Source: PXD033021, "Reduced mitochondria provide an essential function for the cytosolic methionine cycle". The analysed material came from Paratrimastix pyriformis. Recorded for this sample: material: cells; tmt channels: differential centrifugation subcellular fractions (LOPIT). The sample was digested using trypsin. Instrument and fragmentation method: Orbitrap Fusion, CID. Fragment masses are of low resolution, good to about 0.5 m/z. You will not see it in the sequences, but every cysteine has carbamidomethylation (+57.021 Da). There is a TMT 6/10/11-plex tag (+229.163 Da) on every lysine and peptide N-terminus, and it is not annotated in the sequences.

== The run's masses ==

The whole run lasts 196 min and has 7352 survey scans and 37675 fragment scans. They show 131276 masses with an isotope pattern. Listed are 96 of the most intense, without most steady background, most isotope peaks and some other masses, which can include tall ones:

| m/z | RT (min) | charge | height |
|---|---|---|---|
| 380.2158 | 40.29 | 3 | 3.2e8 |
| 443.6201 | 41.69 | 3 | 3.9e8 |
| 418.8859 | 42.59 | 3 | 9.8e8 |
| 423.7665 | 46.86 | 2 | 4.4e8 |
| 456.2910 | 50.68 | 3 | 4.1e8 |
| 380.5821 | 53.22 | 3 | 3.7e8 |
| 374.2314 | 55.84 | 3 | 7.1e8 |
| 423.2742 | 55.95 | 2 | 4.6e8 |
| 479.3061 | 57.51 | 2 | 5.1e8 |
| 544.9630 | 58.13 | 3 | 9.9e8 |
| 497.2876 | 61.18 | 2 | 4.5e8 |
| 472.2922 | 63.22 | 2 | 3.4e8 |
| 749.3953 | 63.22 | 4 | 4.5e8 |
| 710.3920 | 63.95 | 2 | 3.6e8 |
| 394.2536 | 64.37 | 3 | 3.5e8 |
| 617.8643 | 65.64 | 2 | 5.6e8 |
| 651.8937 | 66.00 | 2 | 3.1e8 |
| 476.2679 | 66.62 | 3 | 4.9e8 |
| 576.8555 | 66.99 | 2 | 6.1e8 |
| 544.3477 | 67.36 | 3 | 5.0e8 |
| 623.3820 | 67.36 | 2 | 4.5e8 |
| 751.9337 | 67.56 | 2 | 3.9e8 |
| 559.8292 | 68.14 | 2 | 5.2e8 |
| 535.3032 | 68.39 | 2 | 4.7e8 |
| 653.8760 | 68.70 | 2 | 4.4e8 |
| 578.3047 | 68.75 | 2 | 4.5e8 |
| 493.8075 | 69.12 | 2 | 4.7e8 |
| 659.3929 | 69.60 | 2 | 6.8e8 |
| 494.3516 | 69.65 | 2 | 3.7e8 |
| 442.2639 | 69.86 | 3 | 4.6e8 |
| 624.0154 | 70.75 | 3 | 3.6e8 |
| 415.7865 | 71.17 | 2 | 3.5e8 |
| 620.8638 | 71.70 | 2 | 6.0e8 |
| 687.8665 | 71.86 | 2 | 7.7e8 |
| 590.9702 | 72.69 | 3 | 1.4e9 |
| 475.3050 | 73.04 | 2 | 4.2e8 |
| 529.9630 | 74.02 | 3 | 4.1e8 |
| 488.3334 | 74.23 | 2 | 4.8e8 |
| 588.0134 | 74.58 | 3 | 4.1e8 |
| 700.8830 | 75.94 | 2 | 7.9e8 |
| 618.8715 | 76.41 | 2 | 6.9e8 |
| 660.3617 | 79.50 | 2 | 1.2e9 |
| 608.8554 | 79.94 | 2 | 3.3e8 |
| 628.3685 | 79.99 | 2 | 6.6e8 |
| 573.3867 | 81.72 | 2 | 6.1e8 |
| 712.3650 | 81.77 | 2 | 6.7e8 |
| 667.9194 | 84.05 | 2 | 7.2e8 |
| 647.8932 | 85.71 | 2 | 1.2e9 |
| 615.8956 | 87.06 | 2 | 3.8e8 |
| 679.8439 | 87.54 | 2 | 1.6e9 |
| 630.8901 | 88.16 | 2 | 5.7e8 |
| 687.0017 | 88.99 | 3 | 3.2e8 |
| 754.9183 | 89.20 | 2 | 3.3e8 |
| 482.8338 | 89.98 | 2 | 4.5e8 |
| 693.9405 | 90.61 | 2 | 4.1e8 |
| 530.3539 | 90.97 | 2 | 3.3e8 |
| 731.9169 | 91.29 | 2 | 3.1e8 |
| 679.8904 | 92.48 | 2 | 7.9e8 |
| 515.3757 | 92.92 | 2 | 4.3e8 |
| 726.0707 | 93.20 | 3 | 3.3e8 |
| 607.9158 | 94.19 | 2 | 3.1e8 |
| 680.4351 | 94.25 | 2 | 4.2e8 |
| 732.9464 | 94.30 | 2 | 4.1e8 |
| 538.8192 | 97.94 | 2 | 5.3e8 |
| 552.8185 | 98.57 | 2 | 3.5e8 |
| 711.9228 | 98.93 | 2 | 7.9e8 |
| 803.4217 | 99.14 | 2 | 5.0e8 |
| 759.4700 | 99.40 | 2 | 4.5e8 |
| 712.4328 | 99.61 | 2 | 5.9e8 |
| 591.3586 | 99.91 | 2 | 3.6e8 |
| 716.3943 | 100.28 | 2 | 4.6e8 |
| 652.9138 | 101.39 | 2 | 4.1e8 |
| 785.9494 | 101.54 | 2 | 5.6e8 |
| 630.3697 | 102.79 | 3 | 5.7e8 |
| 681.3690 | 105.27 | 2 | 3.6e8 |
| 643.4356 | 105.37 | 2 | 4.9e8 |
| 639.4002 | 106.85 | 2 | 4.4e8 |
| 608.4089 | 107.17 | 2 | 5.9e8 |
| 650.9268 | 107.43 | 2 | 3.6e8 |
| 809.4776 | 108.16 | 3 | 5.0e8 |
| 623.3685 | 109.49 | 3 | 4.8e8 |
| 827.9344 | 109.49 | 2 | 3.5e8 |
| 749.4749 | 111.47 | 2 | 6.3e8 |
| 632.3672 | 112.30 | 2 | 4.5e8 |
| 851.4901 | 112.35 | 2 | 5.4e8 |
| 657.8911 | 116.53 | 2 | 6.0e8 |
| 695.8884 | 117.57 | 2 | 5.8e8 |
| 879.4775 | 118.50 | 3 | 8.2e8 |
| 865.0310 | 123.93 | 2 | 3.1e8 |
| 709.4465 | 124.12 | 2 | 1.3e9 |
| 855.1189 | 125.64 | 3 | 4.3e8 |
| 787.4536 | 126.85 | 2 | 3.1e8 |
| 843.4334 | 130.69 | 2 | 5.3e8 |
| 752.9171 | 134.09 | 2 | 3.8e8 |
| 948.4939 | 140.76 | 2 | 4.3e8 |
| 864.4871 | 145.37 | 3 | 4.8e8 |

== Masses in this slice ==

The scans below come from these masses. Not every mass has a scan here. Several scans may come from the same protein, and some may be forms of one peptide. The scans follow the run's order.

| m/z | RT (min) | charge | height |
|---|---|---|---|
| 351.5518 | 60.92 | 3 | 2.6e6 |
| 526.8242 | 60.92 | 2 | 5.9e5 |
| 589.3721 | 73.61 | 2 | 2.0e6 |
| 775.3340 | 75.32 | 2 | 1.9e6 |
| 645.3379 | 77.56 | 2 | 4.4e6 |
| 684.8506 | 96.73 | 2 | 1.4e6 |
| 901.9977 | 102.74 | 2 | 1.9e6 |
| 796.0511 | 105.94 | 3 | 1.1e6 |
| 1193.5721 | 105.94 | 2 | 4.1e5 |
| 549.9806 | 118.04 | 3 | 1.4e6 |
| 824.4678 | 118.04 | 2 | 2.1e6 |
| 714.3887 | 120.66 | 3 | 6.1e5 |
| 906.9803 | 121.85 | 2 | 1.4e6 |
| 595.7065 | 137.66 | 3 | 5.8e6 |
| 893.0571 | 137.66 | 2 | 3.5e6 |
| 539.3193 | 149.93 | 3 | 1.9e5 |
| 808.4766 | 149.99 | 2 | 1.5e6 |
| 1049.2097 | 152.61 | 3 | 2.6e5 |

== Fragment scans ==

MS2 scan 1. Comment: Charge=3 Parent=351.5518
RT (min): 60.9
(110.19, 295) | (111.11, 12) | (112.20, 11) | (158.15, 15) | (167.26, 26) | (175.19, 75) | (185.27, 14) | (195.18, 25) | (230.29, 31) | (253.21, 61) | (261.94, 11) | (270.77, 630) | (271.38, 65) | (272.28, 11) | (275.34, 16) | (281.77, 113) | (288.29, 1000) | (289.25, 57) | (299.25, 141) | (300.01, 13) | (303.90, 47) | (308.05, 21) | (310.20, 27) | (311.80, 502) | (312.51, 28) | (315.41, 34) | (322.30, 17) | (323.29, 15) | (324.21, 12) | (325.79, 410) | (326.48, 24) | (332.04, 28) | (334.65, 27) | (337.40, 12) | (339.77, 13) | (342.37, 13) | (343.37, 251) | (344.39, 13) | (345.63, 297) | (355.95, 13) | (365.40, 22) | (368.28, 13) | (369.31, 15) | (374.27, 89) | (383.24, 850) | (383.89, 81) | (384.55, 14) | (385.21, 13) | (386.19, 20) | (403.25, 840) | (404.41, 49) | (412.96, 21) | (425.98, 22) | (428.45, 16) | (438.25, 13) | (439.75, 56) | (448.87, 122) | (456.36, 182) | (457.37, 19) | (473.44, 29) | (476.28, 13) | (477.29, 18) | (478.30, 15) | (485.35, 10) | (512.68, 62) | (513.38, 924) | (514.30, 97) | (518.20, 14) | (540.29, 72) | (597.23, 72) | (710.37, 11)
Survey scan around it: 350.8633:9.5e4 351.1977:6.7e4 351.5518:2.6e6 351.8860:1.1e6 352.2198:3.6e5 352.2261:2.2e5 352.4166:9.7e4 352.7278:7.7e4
Rank 1: LLGHDLR
Probability correct: 99%
Source protein: Auxin transport protein BIG (PAPYR_8636, A0ABQ8UE97)
Fragment annotation:
110.19,immonium H
175.19,y1
270.77,y4++
288.29,y2
299.25,y5++
325.79,b4++
343.37,b1
345.63,precursor-H2O+++
374.27,b5-H2O++
383.24,b5++
403.25,y3
404.41,y3 M+1
439.75,b6++
456.36,b2
457.37,b2 M+1
513.38,b3
514.30,b3 M+1
540.29,y4
597.23,y5

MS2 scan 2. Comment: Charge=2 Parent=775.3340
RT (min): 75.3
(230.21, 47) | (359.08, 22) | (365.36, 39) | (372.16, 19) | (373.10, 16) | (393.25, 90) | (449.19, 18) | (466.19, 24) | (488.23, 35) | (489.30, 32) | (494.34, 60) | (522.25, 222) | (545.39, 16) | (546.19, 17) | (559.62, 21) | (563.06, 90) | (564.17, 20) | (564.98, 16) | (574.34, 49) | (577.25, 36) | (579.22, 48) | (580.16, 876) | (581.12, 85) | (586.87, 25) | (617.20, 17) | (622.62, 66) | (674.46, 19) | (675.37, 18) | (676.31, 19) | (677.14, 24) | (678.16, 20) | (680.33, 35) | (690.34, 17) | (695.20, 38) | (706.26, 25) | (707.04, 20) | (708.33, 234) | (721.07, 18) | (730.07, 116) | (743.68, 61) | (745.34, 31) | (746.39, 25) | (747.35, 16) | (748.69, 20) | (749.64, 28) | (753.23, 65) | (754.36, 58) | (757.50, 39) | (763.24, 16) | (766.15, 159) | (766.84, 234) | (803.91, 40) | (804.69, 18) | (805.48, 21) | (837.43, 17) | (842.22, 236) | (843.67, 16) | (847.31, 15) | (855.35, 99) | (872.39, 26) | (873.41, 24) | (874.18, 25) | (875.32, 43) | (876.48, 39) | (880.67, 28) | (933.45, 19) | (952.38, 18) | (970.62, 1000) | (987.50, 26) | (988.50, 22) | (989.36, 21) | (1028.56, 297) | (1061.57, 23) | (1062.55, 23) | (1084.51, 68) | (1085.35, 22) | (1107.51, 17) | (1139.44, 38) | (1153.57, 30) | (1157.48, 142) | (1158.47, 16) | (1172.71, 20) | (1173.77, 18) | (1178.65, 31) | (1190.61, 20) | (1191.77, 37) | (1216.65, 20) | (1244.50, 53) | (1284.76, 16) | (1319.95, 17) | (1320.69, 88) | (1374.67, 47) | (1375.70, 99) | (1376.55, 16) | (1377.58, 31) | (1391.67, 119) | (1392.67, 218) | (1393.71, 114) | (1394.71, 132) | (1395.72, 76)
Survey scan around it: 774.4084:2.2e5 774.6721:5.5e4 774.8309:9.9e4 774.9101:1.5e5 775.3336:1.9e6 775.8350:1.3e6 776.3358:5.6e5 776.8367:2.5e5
Rank 1: YEGEFDNCMR
Probability correct: 99%
Source protein: MORN repeat protein (PAPYR_3777, A0ABQ8ULJ1)
Fragment annotation:
365.36,a1
393.25,b1
466.19,y3
494.34,a2
522.25,b2
580.16,y4
581.12,y4 M+1
680.33,a4
695.20,y5
708.33,b4
766.15,precursor-H2O++
842.22,y6
855.35,b5
970.62,b6
1028.56,y8
1084.51,b7
1085.35,b7 M+1
1139.44,y9-H2O
1157.48,y9
1158.47,y9 M+1
1244.50,b8
1375.70,b9
1376.55,b9 M+1

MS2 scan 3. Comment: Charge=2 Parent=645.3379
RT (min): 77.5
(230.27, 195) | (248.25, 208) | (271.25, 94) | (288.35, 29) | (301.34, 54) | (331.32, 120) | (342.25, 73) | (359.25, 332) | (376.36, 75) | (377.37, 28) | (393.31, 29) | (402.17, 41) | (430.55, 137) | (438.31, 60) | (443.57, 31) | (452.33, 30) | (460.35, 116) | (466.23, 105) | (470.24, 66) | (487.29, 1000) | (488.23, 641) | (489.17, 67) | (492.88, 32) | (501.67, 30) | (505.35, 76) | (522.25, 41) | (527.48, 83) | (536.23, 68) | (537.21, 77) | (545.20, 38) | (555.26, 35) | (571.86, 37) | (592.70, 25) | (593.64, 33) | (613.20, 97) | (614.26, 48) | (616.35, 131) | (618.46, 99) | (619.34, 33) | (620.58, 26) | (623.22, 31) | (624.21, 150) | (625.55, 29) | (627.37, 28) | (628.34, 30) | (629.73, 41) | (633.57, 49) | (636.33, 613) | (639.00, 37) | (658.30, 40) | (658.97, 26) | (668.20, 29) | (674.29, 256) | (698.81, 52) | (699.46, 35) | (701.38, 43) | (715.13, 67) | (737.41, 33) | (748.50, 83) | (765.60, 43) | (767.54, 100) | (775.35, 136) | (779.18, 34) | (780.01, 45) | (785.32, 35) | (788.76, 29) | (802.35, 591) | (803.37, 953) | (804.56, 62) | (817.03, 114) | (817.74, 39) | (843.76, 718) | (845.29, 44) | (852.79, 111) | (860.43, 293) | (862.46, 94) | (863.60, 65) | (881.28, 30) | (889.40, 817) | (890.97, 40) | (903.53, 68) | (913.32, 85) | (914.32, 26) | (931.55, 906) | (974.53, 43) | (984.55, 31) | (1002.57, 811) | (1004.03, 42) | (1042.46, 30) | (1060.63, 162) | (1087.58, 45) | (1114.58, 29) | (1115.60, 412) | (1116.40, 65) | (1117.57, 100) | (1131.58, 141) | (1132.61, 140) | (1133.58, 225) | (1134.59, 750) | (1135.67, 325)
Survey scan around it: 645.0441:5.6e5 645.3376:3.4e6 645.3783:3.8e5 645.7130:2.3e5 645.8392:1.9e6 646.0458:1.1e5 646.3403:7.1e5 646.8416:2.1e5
Rank 1: EEWEGAALR
Probability correct: 99%
Source protein: Auxin transport protein BIG (PAPYR_8636, A0ABQ8UE97)
Fragment annotation:
271.25,y2-NH3
288.35,y2
331.32,a1
342.25,y3-NH3
359.25,y3 or b1
460.35,a2
466.23,y8++
487.29,y5
616.35,y6
636.33,precursor-H2O++
674.29,b3
802.35,y7
803.37,b4
804.56,b4 M+1
860.43,b5
931.55,y8
974.53,a7
984.55,b7-H2O
1002.57,b7
1087.58,a8
1115.60,b8

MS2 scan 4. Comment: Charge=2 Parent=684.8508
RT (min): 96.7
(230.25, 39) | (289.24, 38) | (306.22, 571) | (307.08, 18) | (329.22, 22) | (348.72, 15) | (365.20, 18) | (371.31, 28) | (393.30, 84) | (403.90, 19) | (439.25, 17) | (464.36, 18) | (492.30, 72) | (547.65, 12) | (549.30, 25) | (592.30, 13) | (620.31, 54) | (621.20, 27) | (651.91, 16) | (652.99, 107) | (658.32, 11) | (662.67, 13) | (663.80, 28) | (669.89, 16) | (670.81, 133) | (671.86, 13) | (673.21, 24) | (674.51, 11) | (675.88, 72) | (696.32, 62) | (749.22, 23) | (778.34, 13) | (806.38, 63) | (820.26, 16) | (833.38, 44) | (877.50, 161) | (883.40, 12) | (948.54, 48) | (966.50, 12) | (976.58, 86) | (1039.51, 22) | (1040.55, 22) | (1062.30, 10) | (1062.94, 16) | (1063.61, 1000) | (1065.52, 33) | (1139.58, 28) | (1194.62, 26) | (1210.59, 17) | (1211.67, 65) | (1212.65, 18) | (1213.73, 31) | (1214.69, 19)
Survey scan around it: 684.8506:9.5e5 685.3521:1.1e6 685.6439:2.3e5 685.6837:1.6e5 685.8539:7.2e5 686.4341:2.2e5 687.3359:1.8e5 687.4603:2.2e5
Rank 1: YVGAWAADMR
Probability correct: 99%
Source protein: MORN repeat protein (PAPYR_3777, A0ABQ8ULJ1)
Fragment annotation:
289.24,y2-NH3
306.22,y2
393.30,b1
549.30,b3
620.31,b4
621.20,b4 M+1
675.88,precursor-H2O++
806.38,b5
877.50,b6 or y8
948.54,b7
976.58,y9
1063.61,b8
1194.62,b9

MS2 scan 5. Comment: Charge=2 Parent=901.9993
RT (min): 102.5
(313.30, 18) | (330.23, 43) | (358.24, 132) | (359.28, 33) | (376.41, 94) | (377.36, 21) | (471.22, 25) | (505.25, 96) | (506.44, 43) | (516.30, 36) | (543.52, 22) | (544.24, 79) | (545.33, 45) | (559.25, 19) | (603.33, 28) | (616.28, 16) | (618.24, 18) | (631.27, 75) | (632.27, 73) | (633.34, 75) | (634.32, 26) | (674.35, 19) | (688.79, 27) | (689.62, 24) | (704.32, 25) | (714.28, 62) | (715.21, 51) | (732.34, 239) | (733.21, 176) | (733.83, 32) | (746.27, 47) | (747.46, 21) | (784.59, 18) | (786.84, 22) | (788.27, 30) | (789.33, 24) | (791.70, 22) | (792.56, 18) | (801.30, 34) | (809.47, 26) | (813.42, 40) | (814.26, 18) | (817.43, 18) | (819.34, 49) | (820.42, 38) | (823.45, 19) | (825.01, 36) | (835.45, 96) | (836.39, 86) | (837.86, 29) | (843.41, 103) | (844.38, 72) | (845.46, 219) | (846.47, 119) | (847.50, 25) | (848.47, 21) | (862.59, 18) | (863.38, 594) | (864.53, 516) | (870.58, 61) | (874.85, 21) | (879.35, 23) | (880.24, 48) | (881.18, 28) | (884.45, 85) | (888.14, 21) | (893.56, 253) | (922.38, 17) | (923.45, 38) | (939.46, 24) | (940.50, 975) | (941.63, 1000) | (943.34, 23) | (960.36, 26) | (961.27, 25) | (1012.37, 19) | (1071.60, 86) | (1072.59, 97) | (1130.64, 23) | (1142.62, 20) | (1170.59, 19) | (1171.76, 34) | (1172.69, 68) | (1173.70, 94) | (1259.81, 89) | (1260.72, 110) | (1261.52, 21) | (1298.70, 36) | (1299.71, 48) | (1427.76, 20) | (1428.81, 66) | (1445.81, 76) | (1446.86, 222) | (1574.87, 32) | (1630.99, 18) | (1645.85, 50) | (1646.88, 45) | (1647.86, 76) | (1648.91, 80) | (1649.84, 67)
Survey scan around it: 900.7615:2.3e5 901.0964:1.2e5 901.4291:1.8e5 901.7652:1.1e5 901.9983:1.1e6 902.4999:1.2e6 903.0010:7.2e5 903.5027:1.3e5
Rank 1: QWSTMPPLQEK
Probability correct: 99%
Source protein: Flavo-diiron protein FprA1 (PAPYR_9607, A0ABQ8U812)
Fragment annotation:
330.23,a1
358.24,b1 or y1-H2O
376.41,y1
377.36,y1 M+1
505.25,y2
506.44,y2 M+1
516.30,a2
544.24,b2
603.33,a3
616.28,y3-NH3
631.27,b3
633.34,y3
634.32,y3 M+1
704.32,a4
732.34,b4
746.27,y4
747.46,y4 M+1
835.45,a5
843.41,y5
844.38,y5 M+1
845.46,b5-H2O
846.47,b5-H2O M+1
863.38,b5
923.45,y6-NH3
940.50,y6
943.34,b6-NH3
960.36,b6
1071.60,y7
1170.59,b8
1172.69,y8
1259.81,y9
1298.70,b9
1445.81,y10

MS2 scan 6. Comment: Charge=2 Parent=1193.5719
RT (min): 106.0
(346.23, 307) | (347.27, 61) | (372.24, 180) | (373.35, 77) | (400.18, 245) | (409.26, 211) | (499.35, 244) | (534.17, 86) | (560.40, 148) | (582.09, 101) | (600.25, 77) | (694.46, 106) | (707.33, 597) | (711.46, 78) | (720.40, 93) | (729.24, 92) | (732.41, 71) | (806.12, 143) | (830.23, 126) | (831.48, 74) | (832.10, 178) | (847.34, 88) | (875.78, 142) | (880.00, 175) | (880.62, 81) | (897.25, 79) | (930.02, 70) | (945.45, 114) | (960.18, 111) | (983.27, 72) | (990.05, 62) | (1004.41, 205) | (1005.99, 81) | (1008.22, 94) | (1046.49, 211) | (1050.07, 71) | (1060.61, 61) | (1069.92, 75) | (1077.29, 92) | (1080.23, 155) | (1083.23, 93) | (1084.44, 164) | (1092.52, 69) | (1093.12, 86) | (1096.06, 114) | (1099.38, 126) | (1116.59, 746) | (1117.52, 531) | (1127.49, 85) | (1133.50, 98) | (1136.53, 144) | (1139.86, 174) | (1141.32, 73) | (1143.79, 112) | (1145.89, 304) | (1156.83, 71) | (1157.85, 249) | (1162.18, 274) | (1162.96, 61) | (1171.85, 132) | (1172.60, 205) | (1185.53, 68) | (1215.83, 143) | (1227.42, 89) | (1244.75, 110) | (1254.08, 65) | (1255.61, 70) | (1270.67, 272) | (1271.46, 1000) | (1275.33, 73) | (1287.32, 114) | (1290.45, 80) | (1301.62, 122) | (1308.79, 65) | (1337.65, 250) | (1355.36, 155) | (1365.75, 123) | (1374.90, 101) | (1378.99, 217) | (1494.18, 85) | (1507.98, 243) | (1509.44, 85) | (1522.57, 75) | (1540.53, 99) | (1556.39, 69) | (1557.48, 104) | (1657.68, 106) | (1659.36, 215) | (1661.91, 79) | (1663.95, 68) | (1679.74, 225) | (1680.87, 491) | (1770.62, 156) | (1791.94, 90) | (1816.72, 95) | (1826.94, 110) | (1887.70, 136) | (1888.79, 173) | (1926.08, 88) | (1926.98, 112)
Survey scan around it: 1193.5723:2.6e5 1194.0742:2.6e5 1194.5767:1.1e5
Rank 1: GIVTETNGDVYEGDFVDGNR
Probability correct: 99%
Source protein: MORN repeat protein (PAPYR_3777, A0ABQ8ULJ1)
Fragment annotation:
346.23,y3
372.24,a2
400.18,b2
499.35,b3
560.40,y5
600.25,b4
707.33,y6
711.46,b5-H2O
729.24,b5
1008.22,y9
1099.38,b9-NH3
1116.59,b9
1117.52,b9 M+1
1215.83,b10
1270.67,y11
1657.68,y15
1661.91,b14-H2O
1679.74,b14
1826.94,b15
1887.70,y17
1888.79,y17 M+1
1926.08,b16
1926.98,b16 M+1

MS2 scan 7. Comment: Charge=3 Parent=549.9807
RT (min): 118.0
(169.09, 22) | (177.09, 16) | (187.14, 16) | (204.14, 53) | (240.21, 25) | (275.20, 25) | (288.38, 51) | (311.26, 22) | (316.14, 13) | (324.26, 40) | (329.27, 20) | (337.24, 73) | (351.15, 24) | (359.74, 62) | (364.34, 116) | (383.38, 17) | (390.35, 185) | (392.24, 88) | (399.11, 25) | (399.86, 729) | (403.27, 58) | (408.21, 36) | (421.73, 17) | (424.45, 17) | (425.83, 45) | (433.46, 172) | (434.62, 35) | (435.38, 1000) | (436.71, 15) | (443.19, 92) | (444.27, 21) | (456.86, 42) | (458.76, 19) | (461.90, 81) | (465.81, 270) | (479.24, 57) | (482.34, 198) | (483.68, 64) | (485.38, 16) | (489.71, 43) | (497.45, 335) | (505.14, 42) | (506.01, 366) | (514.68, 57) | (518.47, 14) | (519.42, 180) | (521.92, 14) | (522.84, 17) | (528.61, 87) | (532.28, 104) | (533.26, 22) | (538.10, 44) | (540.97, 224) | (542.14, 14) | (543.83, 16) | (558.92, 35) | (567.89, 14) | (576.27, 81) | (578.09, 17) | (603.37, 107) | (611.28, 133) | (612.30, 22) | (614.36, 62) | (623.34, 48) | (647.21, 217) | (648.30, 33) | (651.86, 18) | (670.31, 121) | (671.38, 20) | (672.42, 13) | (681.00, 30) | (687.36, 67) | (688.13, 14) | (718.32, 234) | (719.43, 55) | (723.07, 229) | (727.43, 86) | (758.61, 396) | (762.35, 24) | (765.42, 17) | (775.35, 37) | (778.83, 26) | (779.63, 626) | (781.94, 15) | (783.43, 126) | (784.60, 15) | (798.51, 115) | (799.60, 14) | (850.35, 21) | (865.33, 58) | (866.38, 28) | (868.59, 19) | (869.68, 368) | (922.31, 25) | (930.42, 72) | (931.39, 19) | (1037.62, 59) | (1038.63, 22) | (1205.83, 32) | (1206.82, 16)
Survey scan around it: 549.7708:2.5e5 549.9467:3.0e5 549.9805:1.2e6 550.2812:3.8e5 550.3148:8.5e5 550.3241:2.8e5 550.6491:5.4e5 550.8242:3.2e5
Rank 1: LAAELAAPAPAPAAAN
Probability correct: 99%
Source protein: purine-nucleoside phosphorylase (PAPYR_1959, A0ABQ8UQF9)
Fragment annotation:
204.14,y2
275.20,y3
364.34,b5++
399.86,b6++
435.38,b7++
443.19,y5
444.27,y5 M+1
519.42,b9++
603.37,b11++
611.28,y7
612.30,y7 M+1
614.36,b4
723.07,b14++
727.43,b5
758.61,b15++
779.63,y9
798.51,b6
799.60,b6 M+1
850.35,y10
869.68,b7
1037.62,b9
1038.63,b9 M+1
1205.83,b11
1206.82,b11 M+1

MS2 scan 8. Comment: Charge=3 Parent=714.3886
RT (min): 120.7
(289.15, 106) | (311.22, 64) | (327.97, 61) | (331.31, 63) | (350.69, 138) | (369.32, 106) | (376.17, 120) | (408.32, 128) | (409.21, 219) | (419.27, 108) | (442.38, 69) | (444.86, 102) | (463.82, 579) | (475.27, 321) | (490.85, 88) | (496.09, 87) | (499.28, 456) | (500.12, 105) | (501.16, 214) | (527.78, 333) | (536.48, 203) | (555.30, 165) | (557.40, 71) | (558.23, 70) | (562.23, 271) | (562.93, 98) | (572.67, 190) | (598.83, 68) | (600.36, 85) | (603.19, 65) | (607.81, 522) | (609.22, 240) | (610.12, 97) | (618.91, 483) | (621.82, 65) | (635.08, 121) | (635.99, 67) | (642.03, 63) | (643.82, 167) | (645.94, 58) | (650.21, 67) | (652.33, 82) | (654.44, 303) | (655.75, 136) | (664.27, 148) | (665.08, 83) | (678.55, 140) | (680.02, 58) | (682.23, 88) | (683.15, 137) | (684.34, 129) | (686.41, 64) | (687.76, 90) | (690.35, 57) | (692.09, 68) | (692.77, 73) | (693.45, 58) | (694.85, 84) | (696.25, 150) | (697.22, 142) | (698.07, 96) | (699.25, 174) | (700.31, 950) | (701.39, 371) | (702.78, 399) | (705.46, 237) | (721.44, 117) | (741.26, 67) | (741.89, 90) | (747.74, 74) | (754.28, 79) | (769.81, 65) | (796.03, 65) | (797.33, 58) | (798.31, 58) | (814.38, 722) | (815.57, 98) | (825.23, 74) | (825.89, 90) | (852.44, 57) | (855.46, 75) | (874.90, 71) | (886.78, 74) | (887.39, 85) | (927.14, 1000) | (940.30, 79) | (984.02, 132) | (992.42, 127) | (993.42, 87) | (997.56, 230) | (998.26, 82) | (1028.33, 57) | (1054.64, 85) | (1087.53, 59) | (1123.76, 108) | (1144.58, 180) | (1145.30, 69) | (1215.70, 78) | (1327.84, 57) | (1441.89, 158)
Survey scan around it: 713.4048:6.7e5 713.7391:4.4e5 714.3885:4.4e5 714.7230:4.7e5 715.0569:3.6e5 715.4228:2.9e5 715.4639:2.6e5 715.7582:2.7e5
Rank 1: VLIVSNAAGCLNPQWNR
Probability correct: 99%
Source protein: purine-nucleoside phosphorylase (PAPYR_1959, A0ABQ8UQF9)
Fragment annotation:
289.15,y2
350.69,y5++
442.38,b2
475.27,y3
499.28,b8++
527.78,b9++
555.30,b3
572.67,y9++
598.83,b10-H2O++
603.19,y4
607.81,b10++
643.82,y11++
654.44,b4
664.27,b11++
682.23,y5-H2O
700.31,y5
701.39,y5 M+1
721.44,b12++
769.81,b13++
797.33,y6-NH3
814.38,y6
815.57,y6 M+1
855.46,b6
927.14,b15++
984.02,b16++
997.56,b8
1054.64,b9
1087.53,y8
1144.58,y9
1215.70,y10
1327.84,b11
1441.89,b12

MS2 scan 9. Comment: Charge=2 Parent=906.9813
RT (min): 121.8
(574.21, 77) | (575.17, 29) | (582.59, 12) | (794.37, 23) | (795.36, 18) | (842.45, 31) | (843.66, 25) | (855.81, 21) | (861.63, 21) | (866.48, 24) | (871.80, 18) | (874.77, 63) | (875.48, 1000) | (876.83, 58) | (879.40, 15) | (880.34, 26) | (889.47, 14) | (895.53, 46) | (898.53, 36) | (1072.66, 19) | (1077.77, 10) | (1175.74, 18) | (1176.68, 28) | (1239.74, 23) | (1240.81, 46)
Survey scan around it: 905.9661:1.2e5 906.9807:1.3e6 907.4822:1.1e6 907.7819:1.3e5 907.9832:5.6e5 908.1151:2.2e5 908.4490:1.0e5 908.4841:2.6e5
Rank 1: TQDYGLPFM(ox)QLVR
Probability correct: 60%
Source protein: MFS transporter (PAPYR_7197, A0ABQ8UI42), if the peptide is right
Fragment annotation:
574.21,b3
575.17,b3 M+1
794.37,b5
1239.74,y10

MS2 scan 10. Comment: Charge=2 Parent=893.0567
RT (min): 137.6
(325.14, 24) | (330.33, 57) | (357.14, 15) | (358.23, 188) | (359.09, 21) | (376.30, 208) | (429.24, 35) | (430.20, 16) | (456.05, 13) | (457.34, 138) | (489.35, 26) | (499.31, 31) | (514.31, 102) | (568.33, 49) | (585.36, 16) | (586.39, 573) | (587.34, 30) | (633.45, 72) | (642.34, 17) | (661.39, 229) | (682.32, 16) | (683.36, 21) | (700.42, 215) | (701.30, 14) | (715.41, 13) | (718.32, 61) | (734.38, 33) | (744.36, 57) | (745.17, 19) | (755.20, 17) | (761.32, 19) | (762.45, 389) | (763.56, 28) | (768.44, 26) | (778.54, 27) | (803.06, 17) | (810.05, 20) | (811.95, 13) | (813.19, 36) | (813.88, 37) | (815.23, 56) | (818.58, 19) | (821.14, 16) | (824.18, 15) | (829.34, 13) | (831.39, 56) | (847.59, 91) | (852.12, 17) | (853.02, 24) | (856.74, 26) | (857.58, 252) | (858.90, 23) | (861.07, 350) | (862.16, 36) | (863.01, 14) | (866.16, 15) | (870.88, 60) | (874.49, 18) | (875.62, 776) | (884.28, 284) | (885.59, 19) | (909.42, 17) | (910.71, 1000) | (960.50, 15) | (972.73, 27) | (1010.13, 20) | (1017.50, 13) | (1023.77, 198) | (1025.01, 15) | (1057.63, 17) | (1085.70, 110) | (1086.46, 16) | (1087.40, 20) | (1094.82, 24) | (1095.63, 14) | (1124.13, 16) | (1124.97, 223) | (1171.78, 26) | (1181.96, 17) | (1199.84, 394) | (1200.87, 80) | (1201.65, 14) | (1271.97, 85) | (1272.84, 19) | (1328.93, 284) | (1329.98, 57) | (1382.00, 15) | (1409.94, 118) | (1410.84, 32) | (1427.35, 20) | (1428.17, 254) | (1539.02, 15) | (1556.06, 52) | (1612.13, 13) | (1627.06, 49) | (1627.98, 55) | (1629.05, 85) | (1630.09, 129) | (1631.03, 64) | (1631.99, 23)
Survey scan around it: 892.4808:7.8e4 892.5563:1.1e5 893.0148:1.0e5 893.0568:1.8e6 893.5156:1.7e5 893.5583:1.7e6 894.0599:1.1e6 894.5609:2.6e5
Rank 1: QVGFTLPLNPLK
Probability correct: 99%
Source protein: Flavo-diiron protein FprA1 (PAPYR_9607, A0ABQ8U812)
Fragment annotation:
330.33,a1
358.23,b1
359.09,b1 M+1
376.30,y1
429.24,a2
457.34,b2
489.35,y2
514.31,b3
568.33,y3-H2O
586.39,y3
587.34,y3 M+1
633.45,a4
661.39,b4
683.36,y4-NH3
700.42,y4
701.30,y4 M+1
734.38,a5
744.36,b5-H2O
745.17,b5-H2O M+1
762.45,b5
763.56,b5 M+1
847.59,a6
857.58,b6-H2O
875.62,b6
884.28,precursor-H2O++
910.71,y6
972.73,b7
1023.77,y7
1085.70,b8
1124.97,y8
1171.78,a9
1199.84,b9
1200.87,b9 M+1
1271.97,y9
1272.84,y9 M+1
1328.93,y10
1329.98,y10 M+1
1409.94,b11
1428.17,y11

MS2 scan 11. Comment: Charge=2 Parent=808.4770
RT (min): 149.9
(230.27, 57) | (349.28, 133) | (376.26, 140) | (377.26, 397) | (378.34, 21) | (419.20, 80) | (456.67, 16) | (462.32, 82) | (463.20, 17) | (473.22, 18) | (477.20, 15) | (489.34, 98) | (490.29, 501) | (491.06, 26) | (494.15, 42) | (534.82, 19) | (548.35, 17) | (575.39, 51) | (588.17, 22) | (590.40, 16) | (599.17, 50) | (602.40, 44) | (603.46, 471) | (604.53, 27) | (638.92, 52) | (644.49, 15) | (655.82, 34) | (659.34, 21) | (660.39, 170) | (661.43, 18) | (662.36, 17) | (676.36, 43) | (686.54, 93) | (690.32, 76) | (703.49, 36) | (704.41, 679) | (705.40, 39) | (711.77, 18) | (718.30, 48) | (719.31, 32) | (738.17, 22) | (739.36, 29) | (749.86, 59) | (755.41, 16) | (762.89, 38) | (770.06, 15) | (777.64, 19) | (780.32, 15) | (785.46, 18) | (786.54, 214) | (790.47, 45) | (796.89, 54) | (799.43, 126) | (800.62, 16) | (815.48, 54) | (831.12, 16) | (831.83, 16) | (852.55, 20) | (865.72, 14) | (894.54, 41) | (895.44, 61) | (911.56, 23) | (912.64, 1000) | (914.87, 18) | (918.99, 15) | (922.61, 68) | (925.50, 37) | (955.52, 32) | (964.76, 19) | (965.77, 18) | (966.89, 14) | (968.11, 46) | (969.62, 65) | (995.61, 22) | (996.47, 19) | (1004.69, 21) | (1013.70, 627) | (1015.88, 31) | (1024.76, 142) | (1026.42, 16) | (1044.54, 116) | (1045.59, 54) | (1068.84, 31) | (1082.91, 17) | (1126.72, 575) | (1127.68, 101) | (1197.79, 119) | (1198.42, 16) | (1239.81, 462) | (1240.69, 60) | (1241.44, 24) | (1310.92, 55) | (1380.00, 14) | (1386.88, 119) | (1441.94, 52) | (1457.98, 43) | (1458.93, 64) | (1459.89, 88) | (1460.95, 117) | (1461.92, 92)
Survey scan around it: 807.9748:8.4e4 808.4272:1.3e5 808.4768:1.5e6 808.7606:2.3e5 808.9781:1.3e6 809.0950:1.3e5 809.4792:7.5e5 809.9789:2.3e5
Rank 1: FIITPPGLELMR
Probability correct: 99%
Source protein: Casein kinase II subunit beta (PAPYR_7441, A0ABQ8UD20)
Fragment annotation:
349.28,a1
377.26,b1
378.34,b1 M+1
419.20,y3
462.32,a2
490.29,b2
575.39,a3
603.46,b3
604.53,b3 M+1
686.54,b4-H2O
704.41,b4
705.40,b4 M+1
718.30,y6
799.43,precursor-H2O++
815.48,y7
894.54,y8-H2O
895.44,y8-NH3
912.64,y8
955.52,b7
995.61,y9-H2O
1013.70,y9
1068.84,b8
1126.72,y10
1127.68,y10 M+1
1197.79,b9
1239.81,y11
1240.69,y11 M+1
1310.92,b10
1441.94,b11

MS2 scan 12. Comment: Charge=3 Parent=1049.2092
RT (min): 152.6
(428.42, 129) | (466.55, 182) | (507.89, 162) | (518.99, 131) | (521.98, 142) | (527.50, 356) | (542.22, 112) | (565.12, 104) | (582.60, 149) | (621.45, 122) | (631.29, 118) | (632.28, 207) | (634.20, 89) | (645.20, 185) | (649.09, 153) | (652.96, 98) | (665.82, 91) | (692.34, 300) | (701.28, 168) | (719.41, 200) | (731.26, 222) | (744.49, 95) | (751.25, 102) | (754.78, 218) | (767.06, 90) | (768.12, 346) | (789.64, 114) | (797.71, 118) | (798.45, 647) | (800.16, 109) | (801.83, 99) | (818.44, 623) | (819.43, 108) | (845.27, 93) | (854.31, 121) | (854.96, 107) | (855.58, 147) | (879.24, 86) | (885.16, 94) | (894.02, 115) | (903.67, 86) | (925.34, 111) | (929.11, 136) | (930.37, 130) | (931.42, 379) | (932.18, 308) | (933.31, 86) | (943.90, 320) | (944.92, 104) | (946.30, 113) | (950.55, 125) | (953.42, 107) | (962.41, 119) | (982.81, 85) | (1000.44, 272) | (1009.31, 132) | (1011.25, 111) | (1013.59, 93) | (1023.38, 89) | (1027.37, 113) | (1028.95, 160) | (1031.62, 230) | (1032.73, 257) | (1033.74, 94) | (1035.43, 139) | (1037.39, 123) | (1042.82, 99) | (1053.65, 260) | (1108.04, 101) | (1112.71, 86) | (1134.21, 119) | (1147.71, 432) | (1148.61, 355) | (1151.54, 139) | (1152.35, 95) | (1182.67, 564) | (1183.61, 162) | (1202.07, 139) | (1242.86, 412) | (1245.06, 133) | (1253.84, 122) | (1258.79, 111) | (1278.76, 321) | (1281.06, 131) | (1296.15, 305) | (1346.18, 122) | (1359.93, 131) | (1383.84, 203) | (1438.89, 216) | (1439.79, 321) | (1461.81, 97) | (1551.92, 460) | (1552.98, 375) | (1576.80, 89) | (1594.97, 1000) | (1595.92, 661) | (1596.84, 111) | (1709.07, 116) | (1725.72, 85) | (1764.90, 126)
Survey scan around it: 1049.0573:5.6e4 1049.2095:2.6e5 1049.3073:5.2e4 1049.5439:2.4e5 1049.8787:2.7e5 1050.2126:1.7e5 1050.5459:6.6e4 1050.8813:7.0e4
Rank 1: VVGFSVLTDMCLPDSLEPTSHTEILR
Probability correct: 99%
Source protein: purine-nucleoside phosphorylase (PAPYR_1959, A0ABQ8UQF9)
Fragment annotation:
428.42,b2 or y7++
527.50,y9++
631.29,y5
632.28,b4
719.41,b5
818.44,b6
819.43,b6 M+1
855.58,y7
931.42,b7
982.81,b16++
1032.73,b8
1033.74,b8 M+1
1053.65,y9
1108.04,y19++
1147.71,b9
1148.61,b9 M+1
1182.67,y10
1183.61,y10 M+1
1278.76,b10
1359.93,y24++
1438.89,b11
1551.92,b12
1552.98,b12 M+1
1594.97,y14
1595.92,y14 M+1

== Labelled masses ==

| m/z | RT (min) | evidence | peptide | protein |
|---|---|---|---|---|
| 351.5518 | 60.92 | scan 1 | LLGHDLR | Auxin transport protein BIG (A0ABQ8UE97) |
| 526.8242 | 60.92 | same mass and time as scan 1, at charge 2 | LLGHDLR | Auxin transport protein BIG (A0ABQ8UE97) |
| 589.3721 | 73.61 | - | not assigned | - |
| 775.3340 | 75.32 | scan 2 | YEGEFDNCMR | MORN repeat protein (A0ABQ8ULJ1) |
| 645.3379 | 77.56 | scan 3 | EEWEGAALR | Auxin transport protein BIG (A0ABQ8UE97) |
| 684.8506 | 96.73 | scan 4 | YVGAWAADMR | MORN repeat protein (A0ABQ8ULJ1) |
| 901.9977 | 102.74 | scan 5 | QWSTMPPLQEK | Flavo-diiron protein FprA1 (A0ABQ8U812) |
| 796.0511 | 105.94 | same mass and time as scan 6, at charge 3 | GIVTETNGDVYEGDFVDGNR | MORN repeat protein (A0ABQ8ULJ1) |
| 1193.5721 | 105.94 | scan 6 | GIVTETNGDVYEGDFVDGNR | MORN repeat protein (A0ABQ8ULJ1) |
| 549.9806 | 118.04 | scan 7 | LAAELAAPAPAPAAAN | purine-nucleoside phosphorylase (A0ABQ8UQF9) |
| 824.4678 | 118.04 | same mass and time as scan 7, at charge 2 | LAAELAAPAPAPAAAN | purine-nucleoside phosphorylase (A0ABQ8UQF9) |
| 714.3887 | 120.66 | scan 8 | VLIVSNAAGCLNPQWNR | purine-nucleoside phosphorylase (A0ABQ8UQF9) |
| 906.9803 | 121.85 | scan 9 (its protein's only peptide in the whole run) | TQDYGLPFM(ox)QLVR (uncertain) | MFS transporter (A0ABQ8UI42), if the peptide is right (rests on one peptide) |
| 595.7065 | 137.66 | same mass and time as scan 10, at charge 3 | QVGFTLPLNPLK | Flavo-diiron protein FprA1 (A0ABQ8U812) |
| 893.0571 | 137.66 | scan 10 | QVGFTLPLNPLK | Flavo-diiron protein FprA1 (A0ABQ8U812) |
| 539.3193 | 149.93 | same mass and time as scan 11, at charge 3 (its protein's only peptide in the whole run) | FIITPPGLELMR | Casein kinase II subunit beta (A0ABQ8UD20) (rests on one peptide) |
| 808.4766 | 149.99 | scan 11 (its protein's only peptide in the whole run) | FIITPPGLELMR | Casein kinase II subunit beta (A0ABQ8UD20) (rests on one peptide) |
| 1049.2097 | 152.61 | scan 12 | VVGFSVLTDMCLPDSLEPTSHTEILR | purine-nucleoside phosphorylase (A0ABQ8UQF9) |

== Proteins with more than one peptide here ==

- Scans 1 and 3: 2 peptides of Auxin transport protein BIG (PAPYR_8636, A0ABQ8UE97). These scans cover residues 493-501 and 547-553 of its 820 residues.
- Scans 2, 4 and 6: 3 peptides of MORN repeat protein (PAPYR_3777, A0ABQ8ULJ1). These scans cover residues 42-51, 294-303 and 399-418 of its 531 residues.
- Scans 5 and 10: 2 peptides of Flavo-diiron protein FprA1 (PAPYR_9607, A0ABQ8U812). These scans cover residues 247-257 and 367-378 of its 436 residues.
- Scans 7, 8 and 12: 3 peptides of purine-nucleoside phosphorylase (PAPYR_1959, A0ABQ8UQF9). These scans cover residues 124-140, 284-309 and 329-344 of its 344 residues.